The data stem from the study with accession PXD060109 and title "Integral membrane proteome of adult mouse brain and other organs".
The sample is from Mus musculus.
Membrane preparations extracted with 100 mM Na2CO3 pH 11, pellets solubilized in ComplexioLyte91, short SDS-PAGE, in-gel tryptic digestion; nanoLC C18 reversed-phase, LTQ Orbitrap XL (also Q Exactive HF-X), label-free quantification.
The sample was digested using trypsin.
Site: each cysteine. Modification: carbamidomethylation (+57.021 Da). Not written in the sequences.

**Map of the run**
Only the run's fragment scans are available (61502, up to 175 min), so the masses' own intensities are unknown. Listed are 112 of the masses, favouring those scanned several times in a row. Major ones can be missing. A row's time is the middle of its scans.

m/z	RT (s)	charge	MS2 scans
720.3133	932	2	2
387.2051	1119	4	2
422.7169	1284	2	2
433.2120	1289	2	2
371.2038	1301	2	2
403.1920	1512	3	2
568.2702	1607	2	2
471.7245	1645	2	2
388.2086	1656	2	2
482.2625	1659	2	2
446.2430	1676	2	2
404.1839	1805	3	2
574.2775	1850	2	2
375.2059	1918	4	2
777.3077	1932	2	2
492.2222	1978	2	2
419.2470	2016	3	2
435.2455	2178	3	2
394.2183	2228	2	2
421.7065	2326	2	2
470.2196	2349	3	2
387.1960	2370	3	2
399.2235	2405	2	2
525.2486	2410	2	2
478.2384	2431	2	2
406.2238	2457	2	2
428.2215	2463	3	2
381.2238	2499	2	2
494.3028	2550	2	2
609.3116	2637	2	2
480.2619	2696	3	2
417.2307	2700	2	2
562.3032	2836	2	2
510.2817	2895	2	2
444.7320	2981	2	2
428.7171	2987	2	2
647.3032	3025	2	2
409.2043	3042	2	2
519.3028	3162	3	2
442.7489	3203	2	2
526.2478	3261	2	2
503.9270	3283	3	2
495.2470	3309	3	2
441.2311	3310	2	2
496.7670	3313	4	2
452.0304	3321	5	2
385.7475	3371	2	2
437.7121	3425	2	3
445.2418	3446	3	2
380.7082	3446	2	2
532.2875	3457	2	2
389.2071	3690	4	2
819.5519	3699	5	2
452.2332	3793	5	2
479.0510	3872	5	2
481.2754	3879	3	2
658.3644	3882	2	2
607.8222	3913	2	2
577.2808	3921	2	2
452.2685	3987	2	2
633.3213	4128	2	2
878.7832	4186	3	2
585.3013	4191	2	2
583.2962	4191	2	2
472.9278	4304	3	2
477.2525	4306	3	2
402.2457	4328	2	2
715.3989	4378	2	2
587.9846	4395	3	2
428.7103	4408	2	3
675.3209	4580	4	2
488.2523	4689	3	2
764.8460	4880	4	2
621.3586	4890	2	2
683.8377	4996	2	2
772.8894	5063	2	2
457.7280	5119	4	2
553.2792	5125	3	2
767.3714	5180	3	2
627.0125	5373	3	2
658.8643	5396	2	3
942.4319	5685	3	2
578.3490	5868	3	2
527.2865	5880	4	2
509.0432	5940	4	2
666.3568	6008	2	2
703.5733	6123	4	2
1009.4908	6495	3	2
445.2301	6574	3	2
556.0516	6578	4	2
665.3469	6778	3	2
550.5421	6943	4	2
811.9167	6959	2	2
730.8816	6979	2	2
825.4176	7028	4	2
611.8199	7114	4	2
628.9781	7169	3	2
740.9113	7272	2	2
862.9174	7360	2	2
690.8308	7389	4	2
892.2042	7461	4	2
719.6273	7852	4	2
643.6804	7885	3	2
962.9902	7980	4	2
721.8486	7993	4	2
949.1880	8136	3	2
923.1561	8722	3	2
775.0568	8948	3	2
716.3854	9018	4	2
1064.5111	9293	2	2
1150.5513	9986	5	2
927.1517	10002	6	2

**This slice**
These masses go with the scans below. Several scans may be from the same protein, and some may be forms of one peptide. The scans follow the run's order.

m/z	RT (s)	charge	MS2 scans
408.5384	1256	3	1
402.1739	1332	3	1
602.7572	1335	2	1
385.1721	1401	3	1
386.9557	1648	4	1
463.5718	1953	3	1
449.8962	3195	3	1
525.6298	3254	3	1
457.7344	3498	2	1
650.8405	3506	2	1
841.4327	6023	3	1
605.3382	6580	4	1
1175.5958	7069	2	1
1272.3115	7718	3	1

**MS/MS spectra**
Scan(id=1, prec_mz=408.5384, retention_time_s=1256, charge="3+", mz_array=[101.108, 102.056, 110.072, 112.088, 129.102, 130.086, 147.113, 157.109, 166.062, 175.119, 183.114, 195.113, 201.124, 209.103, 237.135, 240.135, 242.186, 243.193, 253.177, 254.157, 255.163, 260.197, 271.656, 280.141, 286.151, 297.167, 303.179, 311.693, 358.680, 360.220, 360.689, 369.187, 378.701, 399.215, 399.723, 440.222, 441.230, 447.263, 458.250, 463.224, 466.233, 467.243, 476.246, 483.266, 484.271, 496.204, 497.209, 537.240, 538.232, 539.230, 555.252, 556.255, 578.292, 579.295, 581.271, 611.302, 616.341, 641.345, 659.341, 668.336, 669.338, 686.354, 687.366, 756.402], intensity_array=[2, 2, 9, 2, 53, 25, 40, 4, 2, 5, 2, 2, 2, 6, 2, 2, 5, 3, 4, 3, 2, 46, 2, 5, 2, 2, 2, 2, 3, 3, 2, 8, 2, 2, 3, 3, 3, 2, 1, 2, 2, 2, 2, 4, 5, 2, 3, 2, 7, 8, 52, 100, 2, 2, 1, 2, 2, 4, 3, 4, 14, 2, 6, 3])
Labelled peaks: y1 +K at 147.113, y4 +NSQ at 476.246, b5 at 611.302, y1-H2O at 129.102, y1-NH3 at 130.086, y8-H2O^2 at 483.266, imm. K at 101.108, imm. E at 102.056, imm. H at 110.072
Top candidate: (pyro)-QEKELHNSQK
Conf.: 0.90
Not ruled out: none found
From: Sarcolemmal membrane-associated protein (Slmap, Q3URD3)

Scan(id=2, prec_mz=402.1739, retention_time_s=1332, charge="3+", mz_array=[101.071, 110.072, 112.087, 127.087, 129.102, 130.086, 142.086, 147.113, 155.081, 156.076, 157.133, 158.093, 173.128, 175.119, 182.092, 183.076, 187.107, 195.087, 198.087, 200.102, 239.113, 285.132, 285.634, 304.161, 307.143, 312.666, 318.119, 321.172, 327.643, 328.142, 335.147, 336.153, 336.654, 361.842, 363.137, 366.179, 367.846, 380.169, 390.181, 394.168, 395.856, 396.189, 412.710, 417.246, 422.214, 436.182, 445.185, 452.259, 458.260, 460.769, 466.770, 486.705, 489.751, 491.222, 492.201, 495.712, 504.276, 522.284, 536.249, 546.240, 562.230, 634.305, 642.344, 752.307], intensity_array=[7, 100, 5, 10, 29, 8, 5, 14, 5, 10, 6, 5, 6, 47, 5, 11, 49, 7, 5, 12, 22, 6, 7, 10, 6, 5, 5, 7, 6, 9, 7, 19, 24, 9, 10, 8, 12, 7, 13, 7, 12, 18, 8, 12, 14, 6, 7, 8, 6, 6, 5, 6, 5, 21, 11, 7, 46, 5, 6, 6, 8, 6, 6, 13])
Labelled peaks: y1 +K at 147.113, y2 +C at 307.143, y3 +S at 394.168, y4 +P at 491.222, y6 +TC at 752.307, y7^2 +H at 445.185, y8^2 +T at 495.712, y1-H2O at 129.102, y1-NH3 at 130.086, y7-H2O^2 at 436.182, y8-H2O^2 at 486.705, b5-H2O at 536.249, a2 at 187.107, imm. H at 110.072
Top candidate: DVTHTCPSCK
Conf.: 0.99
Not ruled out: none found
From: Cell death-inducing p53-target protein 1 (Cdip1, Q9DB75)

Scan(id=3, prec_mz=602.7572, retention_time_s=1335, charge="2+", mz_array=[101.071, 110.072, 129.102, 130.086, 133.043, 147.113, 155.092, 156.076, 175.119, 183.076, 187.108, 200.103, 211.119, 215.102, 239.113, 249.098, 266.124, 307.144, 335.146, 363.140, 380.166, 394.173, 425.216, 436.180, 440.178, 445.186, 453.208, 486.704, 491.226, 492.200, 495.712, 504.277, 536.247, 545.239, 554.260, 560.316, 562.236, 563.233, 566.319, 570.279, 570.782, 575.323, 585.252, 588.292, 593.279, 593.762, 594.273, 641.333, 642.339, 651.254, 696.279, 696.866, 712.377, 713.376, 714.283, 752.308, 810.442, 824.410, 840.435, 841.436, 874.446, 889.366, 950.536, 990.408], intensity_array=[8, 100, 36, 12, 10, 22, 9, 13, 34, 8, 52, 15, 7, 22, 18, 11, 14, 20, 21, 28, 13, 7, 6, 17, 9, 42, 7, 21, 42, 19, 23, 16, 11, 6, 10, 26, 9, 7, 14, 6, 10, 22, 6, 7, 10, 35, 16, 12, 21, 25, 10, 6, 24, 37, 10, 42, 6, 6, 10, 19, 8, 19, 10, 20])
The same neutral mass as scan 2, at another charge and at about the same time. Shared peaks include scan 2's y1, y2, y3, y4, y6, y7^2 and y8^2.
Labelled peaks: y1 +K at 147.113, y2 +C at 307.144, y3 +S at 394.173, y4 +P at 491.226, y5 +C at 651.254, y6 +T at 752.308, y7 +H at 889.366, y7^2 at 445.186, y8 +T at 990.408, y8^2 at 495.712, y9^2 +V at 545.239, b2 +DV at 215.102, b4 +TH at 453.208, b5 +T at 554.260, b6 +C at 714.283, y1-H2O at 129.102, y1-NH3 at 130.086, y7-H2O^2 at 436.180, y8-H2O^2 at 486.704, b5-H2O at 536.247, b6-H2O at 696.279, a2 at 187.108, a4 at 425.216, precursor-H2O^2 at 593.762, int. TH-CO at 211.119, int. TH at 239.113, imm. H at 110.072, imm. C(cam) at 133.043
Top candidate: DVTHTCPSCK
Conf.: 0.99
Not ruled out: none found
From: Cell death-inducing p53-target protein 1 (Cdip1, Q9DB75)

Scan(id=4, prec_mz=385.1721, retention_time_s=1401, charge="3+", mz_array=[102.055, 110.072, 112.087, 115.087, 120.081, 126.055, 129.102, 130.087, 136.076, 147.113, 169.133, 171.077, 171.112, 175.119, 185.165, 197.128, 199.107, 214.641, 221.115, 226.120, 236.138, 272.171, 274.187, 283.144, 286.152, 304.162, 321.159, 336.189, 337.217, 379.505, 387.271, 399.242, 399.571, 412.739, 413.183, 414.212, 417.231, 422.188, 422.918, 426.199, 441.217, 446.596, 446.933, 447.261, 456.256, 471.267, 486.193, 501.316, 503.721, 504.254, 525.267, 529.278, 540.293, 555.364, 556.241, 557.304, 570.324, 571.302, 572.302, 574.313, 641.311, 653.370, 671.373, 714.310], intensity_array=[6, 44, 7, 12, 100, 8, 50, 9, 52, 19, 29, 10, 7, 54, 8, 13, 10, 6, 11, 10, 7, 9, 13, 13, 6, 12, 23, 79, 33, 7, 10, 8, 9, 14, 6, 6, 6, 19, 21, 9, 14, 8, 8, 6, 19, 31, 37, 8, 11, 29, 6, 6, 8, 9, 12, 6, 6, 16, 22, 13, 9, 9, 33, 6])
Labelled peaks: y1 +R at 175.119, y4 +SQN at 504.254, y5 +H at 641.311, y5^2 at 321.159, y7^2 +SD at 422.188, y8^2 +Y at 503.721, y7-H2O^2 at 413.183, a2 at 283.144, imm. H at 110.072, imm. R-NH3 at 112.087, imm. F at 120.081, imm. Y at 136.076
Top candidate: FYSDHSQNR
Conf.: 0.99
Not ruled out: none found
From: CUB and sushi domain-containing protein 1 (Csmd1, Q923L3)

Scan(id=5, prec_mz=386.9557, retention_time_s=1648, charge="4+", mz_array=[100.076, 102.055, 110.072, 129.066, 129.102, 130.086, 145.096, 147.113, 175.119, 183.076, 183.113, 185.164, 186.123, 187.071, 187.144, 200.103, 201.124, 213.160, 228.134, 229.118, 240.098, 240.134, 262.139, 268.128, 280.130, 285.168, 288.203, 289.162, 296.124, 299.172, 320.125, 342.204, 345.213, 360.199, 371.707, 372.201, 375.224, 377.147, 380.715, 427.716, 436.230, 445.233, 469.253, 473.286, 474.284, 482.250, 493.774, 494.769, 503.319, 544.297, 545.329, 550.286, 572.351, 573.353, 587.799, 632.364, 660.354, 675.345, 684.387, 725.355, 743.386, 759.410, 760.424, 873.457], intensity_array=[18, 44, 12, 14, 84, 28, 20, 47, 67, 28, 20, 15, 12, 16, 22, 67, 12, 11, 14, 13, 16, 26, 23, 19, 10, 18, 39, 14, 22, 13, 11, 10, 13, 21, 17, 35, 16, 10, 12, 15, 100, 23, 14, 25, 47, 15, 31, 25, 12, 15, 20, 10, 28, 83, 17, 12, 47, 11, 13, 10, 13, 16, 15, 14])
Labelled peaks: y1 +R at 175.119, y2 +I at 288.203, y8^2 at 482.250, b2 +RQ at 285.168, b4 +PS at 469.253, y4-NH3^2 at 262.139, imm. H at 110.072
Top candidate: RQPSIASQHHDIR
Conf.: 0.90
Not ruled out: none found
From: ATPase, Ca++ transporting, plasma membrane 1 (Atp2b1, A0A1W2P772)

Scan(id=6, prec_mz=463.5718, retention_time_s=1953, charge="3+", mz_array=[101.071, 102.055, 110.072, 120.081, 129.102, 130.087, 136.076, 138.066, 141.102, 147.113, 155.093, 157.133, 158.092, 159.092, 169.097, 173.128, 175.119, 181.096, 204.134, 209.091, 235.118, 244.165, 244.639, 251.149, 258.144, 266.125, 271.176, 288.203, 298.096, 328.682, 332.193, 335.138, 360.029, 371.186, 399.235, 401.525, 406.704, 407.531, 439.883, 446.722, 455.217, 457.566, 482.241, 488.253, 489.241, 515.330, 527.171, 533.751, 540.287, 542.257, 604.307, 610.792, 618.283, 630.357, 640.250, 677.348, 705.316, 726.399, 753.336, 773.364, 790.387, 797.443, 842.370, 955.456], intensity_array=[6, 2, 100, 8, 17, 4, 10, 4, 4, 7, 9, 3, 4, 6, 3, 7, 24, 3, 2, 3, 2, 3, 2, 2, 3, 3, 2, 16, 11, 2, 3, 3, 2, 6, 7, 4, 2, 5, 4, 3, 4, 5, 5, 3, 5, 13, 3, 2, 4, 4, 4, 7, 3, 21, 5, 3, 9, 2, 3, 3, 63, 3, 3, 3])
Compared with scan 5, this peptide measures about 156.10 Da lighter. Recurring here: that scan's y1, y2 and y8^2.
Labelled peaks: y1 +R at 175.119, y2 +I at 288.203, y4 +HD at 540.287, y5 +H at 677.348, y7^2 +SQ at 446.722, y8^2 +A at 482.241, y1-NH3 at 158.092, y2-NH3 at 271.176, b2-NH3 at 209.091, b10-H2O^2 at 542.257, a1 at 101.071, precursor-H2O^3 at 457.566, imm. H at 110.072
Top candidate: QPSIASQHHDIR
Conf.: 0.99
Not ruled out: none found
From: ATPase, Ca++ transporting, plasma membrane 1 (Atp2b1, A0A1W2P772)

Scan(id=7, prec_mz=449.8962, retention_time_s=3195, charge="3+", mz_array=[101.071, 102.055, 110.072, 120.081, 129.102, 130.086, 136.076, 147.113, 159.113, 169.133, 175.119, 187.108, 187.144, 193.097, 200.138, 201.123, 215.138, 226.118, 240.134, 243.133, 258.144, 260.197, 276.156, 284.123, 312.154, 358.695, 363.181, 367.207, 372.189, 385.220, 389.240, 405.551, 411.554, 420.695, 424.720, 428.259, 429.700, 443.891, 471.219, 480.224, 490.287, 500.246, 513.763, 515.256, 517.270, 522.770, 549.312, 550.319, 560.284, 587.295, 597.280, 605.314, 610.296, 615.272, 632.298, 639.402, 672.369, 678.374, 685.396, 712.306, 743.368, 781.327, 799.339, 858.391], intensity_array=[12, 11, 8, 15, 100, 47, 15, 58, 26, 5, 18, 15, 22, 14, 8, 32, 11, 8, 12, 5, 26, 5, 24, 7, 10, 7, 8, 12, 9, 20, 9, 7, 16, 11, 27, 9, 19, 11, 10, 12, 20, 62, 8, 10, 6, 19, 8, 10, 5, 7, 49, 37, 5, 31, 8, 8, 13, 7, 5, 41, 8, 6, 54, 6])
Labelled peaks: y1 +R at 175.119, y5 at 605.314, b7 at 743.368, b7^2 at 372.189, b9^2 +SE at 480.224, b11^2 +TL at 587.295, b7-H2O^2 at 363.181, b9-H2O^2 at 471.219, precursor-H2O^3 at 443.891, imm. E at 102.055
Top candidate: TGEKEPTSETLR
Conf.: 0.75
Not ruled out: none found
From: Mast cell protease 1 (Mcpt1, P11034), if the peptide is right

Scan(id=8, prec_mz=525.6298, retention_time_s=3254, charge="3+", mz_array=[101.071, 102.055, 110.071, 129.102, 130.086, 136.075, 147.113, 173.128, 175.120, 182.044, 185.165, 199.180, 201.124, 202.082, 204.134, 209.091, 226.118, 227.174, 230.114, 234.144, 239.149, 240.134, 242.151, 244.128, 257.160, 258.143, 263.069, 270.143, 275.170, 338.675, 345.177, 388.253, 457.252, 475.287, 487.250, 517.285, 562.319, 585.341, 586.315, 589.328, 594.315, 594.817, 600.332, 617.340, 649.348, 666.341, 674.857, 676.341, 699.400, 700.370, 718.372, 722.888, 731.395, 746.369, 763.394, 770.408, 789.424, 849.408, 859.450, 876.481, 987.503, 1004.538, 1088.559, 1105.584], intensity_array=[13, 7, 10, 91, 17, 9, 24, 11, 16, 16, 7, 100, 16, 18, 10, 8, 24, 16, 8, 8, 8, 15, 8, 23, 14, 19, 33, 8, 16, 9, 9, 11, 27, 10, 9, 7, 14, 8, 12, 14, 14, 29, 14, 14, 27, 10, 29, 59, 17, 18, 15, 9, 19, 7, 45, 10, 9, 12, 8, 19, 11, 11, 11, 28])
Labelled peaks: y1 +K at 147.113, y2 +Q at 275.170, y3 +L at 388.253, y4 +S at 475.287, y5 +S at 562.319, y6 +S at 649.348, y7 +N at 763.394, y8 +L at 876.481, y9 +Q at 1004.538, y10 +T at 1105.584, y11^2 +K at 617.340, y12^2 +D at 674.857, y13^2 +I at 731.395, b2 +II at 227.174, b6 at 699.400, b11^2 at 594.315, y1-H2O at 129.102, y1-NH3 at 130.086, y2-H2O at 257.160, y2-NH3 at 258.143, y7-NH3 at 746.369, y8-NH3 at 859.450, y9-NH3 at 987.503, y10-NH3 at 1088.559, y12-NH3^2 at 666.341, y13-NH3^2 at 722.888, a2 at 199.180, int. SL-CO at 173.128, int. SL at 201.124, int. NS at 202.082, int. TQ at 230.114, int. QL at 242.151, int. DK at 244.128, int. DKT at 345.177, imm. Q at 101.071
Top candidate: IIDKTQLNSSSLQK
Conf.: 0.99
Not ruled out: none found
From: Serine/threonine-protein kinase MARK2 (Mark2, Q05512)

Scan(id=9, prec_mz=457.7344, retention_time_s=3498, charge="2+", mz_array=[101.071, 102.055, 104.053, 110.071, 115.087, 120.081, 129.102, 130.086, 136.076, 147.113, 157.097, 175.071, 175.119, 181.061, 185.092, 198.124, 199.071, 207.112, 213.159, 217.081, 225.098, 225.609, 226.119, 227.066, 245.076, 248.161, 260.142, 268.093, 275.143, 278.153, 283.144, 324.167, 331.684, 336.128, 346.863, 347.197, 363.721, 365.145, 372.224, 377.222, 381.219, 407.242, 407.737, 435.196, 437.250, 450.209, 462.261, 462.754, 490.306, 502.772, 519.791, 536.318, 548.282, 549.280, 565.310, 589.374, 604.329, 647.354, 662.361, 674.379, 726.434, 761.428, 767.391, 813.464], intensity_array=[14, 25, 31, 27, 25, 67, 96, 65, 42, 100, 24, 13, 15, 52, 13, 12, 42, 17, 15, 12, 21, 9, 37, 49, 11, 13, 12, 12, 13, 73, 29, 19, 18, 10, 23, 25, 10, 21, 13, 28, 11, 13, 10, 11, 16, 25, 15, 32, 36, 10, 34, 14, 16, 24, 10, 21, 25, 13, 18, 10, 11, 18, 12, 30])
Labelled peaks: y1 +K at 147.113, y2 +T at 248.161, y5 +LQD at 604.329, y6 +Y at 767.391, y1-H2O at 129.102, y1-NH3 at 130.086, a2 at 283.144, imm. Q at 101.071, imm. F at 120.081, imm. Y at 136.076
Top candidate: FYLQDTK
Conf.: 0.95
Not ruled out: none found
From: Sarcolemmal membrane-associated protein (Slmap, Q3URD3)
Likely also present: EDSPQSHVLVMK/3 at m/z 457.23, with b2 at 245.076, y2 at 278.153, y3 at 377.222, y4 at 490.306, y5 at 589.374, y6 at 726.434, y7 at 813.464

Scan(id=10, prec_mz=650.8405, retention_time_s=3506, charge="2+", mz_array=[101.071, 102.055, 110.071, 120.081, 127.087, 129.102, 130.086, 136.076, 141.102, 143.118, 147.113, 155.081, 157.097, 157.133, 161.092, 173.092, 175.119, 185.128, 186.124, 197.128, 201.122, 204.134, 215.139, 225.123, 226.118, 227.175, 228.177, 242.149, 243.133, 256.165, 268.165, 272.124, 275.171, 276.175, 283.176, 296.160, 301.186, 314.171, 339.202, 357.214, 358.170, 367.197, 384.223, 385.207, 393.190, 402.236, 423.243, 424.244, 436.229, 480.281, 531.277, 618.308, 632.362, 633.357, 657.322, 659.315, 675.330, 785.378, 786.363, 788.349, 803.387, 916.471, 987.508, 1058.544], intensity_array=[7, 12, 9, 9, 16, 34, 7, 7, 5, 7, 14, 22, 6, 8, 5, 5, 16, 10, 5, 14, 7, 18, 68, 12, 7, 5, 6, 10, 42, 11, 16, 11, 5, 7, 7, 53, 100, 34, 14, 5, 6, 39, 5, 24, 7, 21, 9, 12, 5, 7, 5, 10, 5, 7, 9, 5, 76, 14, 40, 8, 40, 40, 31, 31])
Labelled peaks: y1 +K at 147.113, y2 +G at 204.134, y3 +P at 301.186, y4 +T at 402.236, y5 +E at 531.277, y6 +S at 618.308, y7 +G at 675.330, y8 +Q at 803.387, y9 +L at 916.471, y10 +A at 987.508, y11 +A at 1058.544, b2 +EL at 243.133, b3 +A at 314.171, b4 +A at 385.207, y1-H2O at 129.102, y1-NH3 at 130.086, y2-H2O at 186.124, y3-H2O at 283.176, y4-H2O at 384.223, y7-H2O at 657.322, y8-H2O at 785.378, y8-NH3 at 786.363, y8-H2O^2 at 393.190, b2-H2O at 225.123, b3-H2O at 296.160, b4-H2O at 367.197, b5-H2O at 480.281, a1 at 102.055, a2 at 215.139, a4 at 357.214, int. PG-CO at 127.087, int. PG at 155.081, int. LA-CO at 157.133, int. LA at 185.128, int. LQ at 242.149, int. LAA at 256.165, imm. Q at 101.071
Top candidate: ELAALQGSETPGK
Conf.: 0.99
Not ruled out: none found
From: Muscarinic acetylcholine receptor M1 (Chrm1, P12657)

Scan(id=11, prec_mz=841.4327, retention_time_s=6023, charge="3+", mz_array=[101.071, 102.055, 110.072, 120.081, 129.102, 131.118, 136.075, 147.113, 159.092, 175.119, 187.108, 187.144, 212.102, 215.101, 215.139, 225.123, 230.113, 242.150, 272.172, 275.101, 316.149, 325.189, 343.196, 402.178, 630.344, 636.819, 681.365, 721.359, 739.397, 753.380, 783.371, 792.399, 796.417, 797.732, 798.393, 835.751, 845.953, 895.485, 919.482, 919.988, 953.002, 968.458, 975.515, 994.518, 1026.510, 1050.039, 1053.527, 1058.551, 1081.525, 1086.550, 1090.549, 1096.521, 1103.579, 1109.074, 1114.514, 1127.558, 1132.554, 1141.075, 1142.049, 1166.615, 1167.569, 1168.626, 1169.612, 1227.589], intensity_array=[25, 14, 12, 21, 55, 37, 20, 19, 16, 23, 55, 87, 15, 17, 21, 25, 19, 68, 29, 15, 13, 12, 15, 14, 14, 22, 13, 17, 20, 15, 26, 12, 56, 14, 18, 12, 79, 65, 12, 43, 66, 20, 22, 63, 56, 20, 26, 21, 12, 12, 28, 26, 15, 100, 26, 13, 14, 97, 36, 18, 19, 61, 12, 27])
Labelled peaks: y1 +R at 175.119, y12^2 at 630.344, y14^2 +AF at 739.397, y15^2 +N at 796.417, y16^2 +V at 845.953, y17^2 +V at 895.485, y18^2 +D at 953.002, y19^2 +M(ox) at 1026.510, y20^2 +Q at 1090.549, y21^2 +T at 1141.075, b2 +IQ at 242.150, b3 +T at 343.196, y19-CH4SO^2 at 994.518, y20-CH4SO^2 at 1058.551, y21-CH4SO^2 at 1109.074, y21-NH3^2 at 1132.554, b2-NH3 at 225.123, b3-H2O at 325.189, precursor-NH3^3 at 835.751, imm. Q at 101.071, imm. F at 120.081
Top candidate: IQTQM(ox)DVVNAFQSGSSIQGALRR
Conf.: 0.90
Not ruled out: none found
From: ATPase, Ca++ transporting, plasma membrane 1 (Atp2b1, A0A1W2P772)

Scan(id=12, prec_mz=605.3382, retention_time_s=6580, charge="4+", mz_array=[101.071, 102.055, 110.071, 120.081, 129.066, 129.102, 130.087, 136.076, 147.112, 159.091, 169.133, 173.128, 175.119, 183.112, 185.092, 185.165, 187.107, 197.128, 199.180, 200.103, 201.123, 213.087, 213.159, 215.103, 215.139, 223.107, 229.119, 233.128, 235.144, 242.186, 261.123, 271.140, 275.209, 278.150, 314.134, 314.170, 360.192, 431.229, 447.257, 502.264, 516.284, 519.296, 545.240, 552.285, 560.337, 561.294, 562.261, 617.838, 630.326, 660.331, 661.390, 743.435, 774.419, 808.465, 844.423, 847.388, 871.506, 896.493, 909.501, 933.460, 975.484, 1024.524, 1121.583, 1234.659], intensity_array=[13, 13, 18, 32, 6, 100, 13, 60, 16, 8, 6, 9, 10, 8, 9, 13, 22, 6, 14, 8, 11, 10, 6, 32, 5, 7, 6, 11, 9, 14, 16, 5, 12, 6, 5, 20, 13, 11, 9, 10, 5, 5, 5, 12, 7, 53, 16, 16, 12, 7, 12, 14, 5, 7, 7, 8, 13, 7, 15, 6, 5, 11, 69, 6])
Labelled peaks: y1 +K at 147.112, y2 +K at 275.209, y4 +GD at 447.257, y5 +L at 560.337, y6 +T at 661.390, y7 +F at 808.465, y8 +T at 909.501, y9 +D at 1024.524, y10 +P at 1121.583, y10^2 at 561.294, y11 +L at 1234.659, y11^2 at 617.838, y14^2 +VDV at 774.419, b2 +LK at 242.186, b7 at 743.435, b8 +Q at 871.506, y1-H2O at 129.102, y1-NH3 at 130.087, y3-NH3^2 at 187.107, y10-H2O^2 at 552.285, int. PD-CO at 185.092, int. VL-CO at 185.165, int. TL-H2O at 197.128, int. AQ at 200.103, int. PD at 213.087, int. VL at 213.159, int. VD at 215.103, int. TL at 215.139, int. PY-CO at 233.128, int. PY at 261.123, int. AAQ at 271.140, int. PDT at 314.134, int. VDV at 314.170, int. PYV at 360.192, int. PYVA at 431.229, int. PYVAA at 502.264, int. PYVAAQ at 630.326, imm. Q at 101.071, imm. F at 120.081, imm. Y at 136.076
Top candidate: LKPYVAAQVDVLPDTFTLGDKK
Conf.: 0.99
Not ruled out: none found
From: Receptor-type tyrosine-protein phosphatase F (Ptprf, A2A8L5)

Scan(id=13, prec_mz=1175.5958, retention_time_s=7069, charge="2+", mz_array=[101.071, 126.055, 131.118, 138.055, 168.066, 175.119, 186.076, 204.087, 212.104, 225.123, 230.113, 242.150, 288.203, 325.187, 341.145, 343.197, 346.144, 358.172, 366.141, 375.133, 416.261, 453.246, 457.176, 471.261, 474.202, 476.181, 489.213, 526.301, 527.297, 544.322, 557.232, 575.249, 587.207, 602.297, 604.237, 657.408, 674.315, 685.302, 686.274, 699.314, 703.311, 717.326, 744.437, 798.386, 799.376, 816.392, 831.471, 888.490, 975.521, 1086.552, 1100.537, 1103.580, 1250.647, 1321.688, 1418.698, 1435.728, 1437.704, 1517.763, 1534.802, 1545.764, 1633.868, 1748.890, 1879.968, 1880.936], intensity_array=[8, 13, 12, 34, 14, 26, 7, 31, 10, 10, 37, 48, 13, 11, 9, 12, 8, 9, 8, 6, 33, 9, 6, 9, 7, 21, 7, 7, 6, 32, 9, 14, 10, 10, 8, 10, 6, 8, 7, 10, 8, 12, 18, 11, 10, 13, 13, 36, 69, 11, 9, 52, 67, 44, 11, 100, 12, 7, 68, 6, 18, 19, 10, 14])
Compared with scan 11, the neutral mass is about 172.10 Da lighter. The peaks in common include that scan's b2, b3 and y1.
Labelled peaks: y1 +R at 175.119, y2 +L at 288.203, y4 +GA at 416.261, y5 +Q at 544.322, y6 +I at 657.408, y7 +S at 744.437, y8 +S at 831.471, y9 +G at 888.490, y10 +S at 975.521, y11 +Q at 1103.580, y12 +F at 1250.647, y13 +A at 1321.688, y14 +N at 1435.728, y15 +V at 1534.802, y16 +V at 1633.868, y17 +D at 1748.890, b2 +IQ at 242.150, b3 +T at 343.197, b4 +Q at 471.261, b5 +M at 602.297, b6 +D at 717.326, b7 +V at 816.392, b10 +VNA at 1100.537, y5-NH3 at 527.297, y11-NH3 at 1086.552, y14-NH3 at 1418.698, y15-NH3 at 1517.763, b2-NH3 at 225.123, b3-H2O at 325.187, b4-H2O at 453.246, b6-H2O at 699.314, b7-H2O at 798.386, int. QT-H2O at 212.104, int. QT at 230.113, int. MDV at 346.144, int. QTQ at 358.172, int. QMD at 375.133, int. QMDV at 474.202, int. TQMD at 476.181, int. QTQM at 489.213, imm. Q at 101.071
Top candidate: IQTQMDVVNAFQSGSSIQGALR
Conf.: 0.99
Not ruled out: none found
From: ATPase, Ca++ transporting, plasma membrane 1 (Atp2b1, A0A1W2P772)

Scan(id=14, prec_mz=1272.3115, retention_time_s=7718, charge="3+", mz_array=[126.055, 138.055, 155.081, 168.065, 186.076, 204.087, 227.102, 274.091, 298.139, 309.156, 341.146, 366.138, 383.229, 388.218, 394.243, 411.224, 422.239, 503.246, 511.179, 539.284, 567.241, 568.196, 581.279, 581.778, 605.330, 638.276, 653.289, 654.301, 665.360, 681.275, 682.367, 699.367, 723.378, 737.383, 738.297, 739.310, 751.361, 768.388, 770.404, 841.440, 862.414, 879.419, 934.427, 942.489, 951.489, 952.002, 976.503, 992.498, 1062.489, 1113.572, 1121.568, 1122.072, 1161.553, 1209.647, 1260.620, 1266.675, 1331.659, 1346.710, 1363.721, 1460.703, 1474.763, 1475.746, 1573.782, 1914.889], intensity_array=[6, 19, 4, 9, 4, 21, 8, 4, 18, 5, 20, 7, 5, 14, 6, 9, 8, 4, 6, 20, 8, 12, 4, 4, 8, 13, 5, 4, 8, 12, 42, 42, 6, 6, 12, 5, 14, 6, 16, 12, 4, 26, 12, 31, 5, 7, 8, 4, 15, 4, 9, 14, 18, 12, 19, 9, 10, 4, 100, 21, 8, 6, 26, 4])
Labelled peaks: no ion series assigned
Top candidate: unidentified

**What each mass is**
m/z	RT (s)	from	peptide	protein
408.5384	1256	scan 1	(pyro)-QEKELHNSQK	Slmap
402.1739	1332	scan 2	DVTHTCPSCK	Cdip1
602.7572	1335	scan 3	DVTHTCPSCK	Cdip1
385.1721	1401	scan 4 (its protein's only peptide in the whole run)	FYSDHSQNR	Csmd1 (rests on one peptide)
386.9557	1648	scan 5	RQPSIASQHHDIR	Atp2b1
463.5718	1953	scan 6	QPSIASQHHDIR	Atp2b1
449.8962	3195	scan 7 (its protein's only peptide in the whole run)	TGEKEPTSETLR (uncertain)	Mcpt1, if the peptide is right (rests on one peptide)
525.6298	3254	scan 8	IIDKTQLNSSSLQK	Mark2
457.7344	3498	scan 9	FYLQDTK	Slmap
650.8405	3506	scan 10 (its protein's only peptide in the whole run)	ELAALQGSETPGK	Chrm1 (rests on one peptide)
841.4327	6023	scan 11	IQTQM(ox)DVVNAFQSGSSIQGALRR	Atp2b1
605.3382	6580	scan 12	LKPYVAAQVDVLPDTFTLGDKK	Ptprf
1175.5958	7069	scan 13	IQTQMDVVNAFQSGSSIQGALR	Atp2b1
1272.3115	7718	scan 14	unassigned	-

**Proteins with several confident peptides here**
- Scans 1 and 9: 2 peptides of Sarcolemmal membrane-associated protein (Slmap, Q3URD3). These scans cover residues 67-73 and 707-716 of its 845 residues.
- Scans 5, 6, 11 and 13: 4 peptides of ATPase, Ca++ transporting, plasma membrane 1 (Atp2b1, A0A1W2P772). These scans cover residues 182-216 of its 317 residues.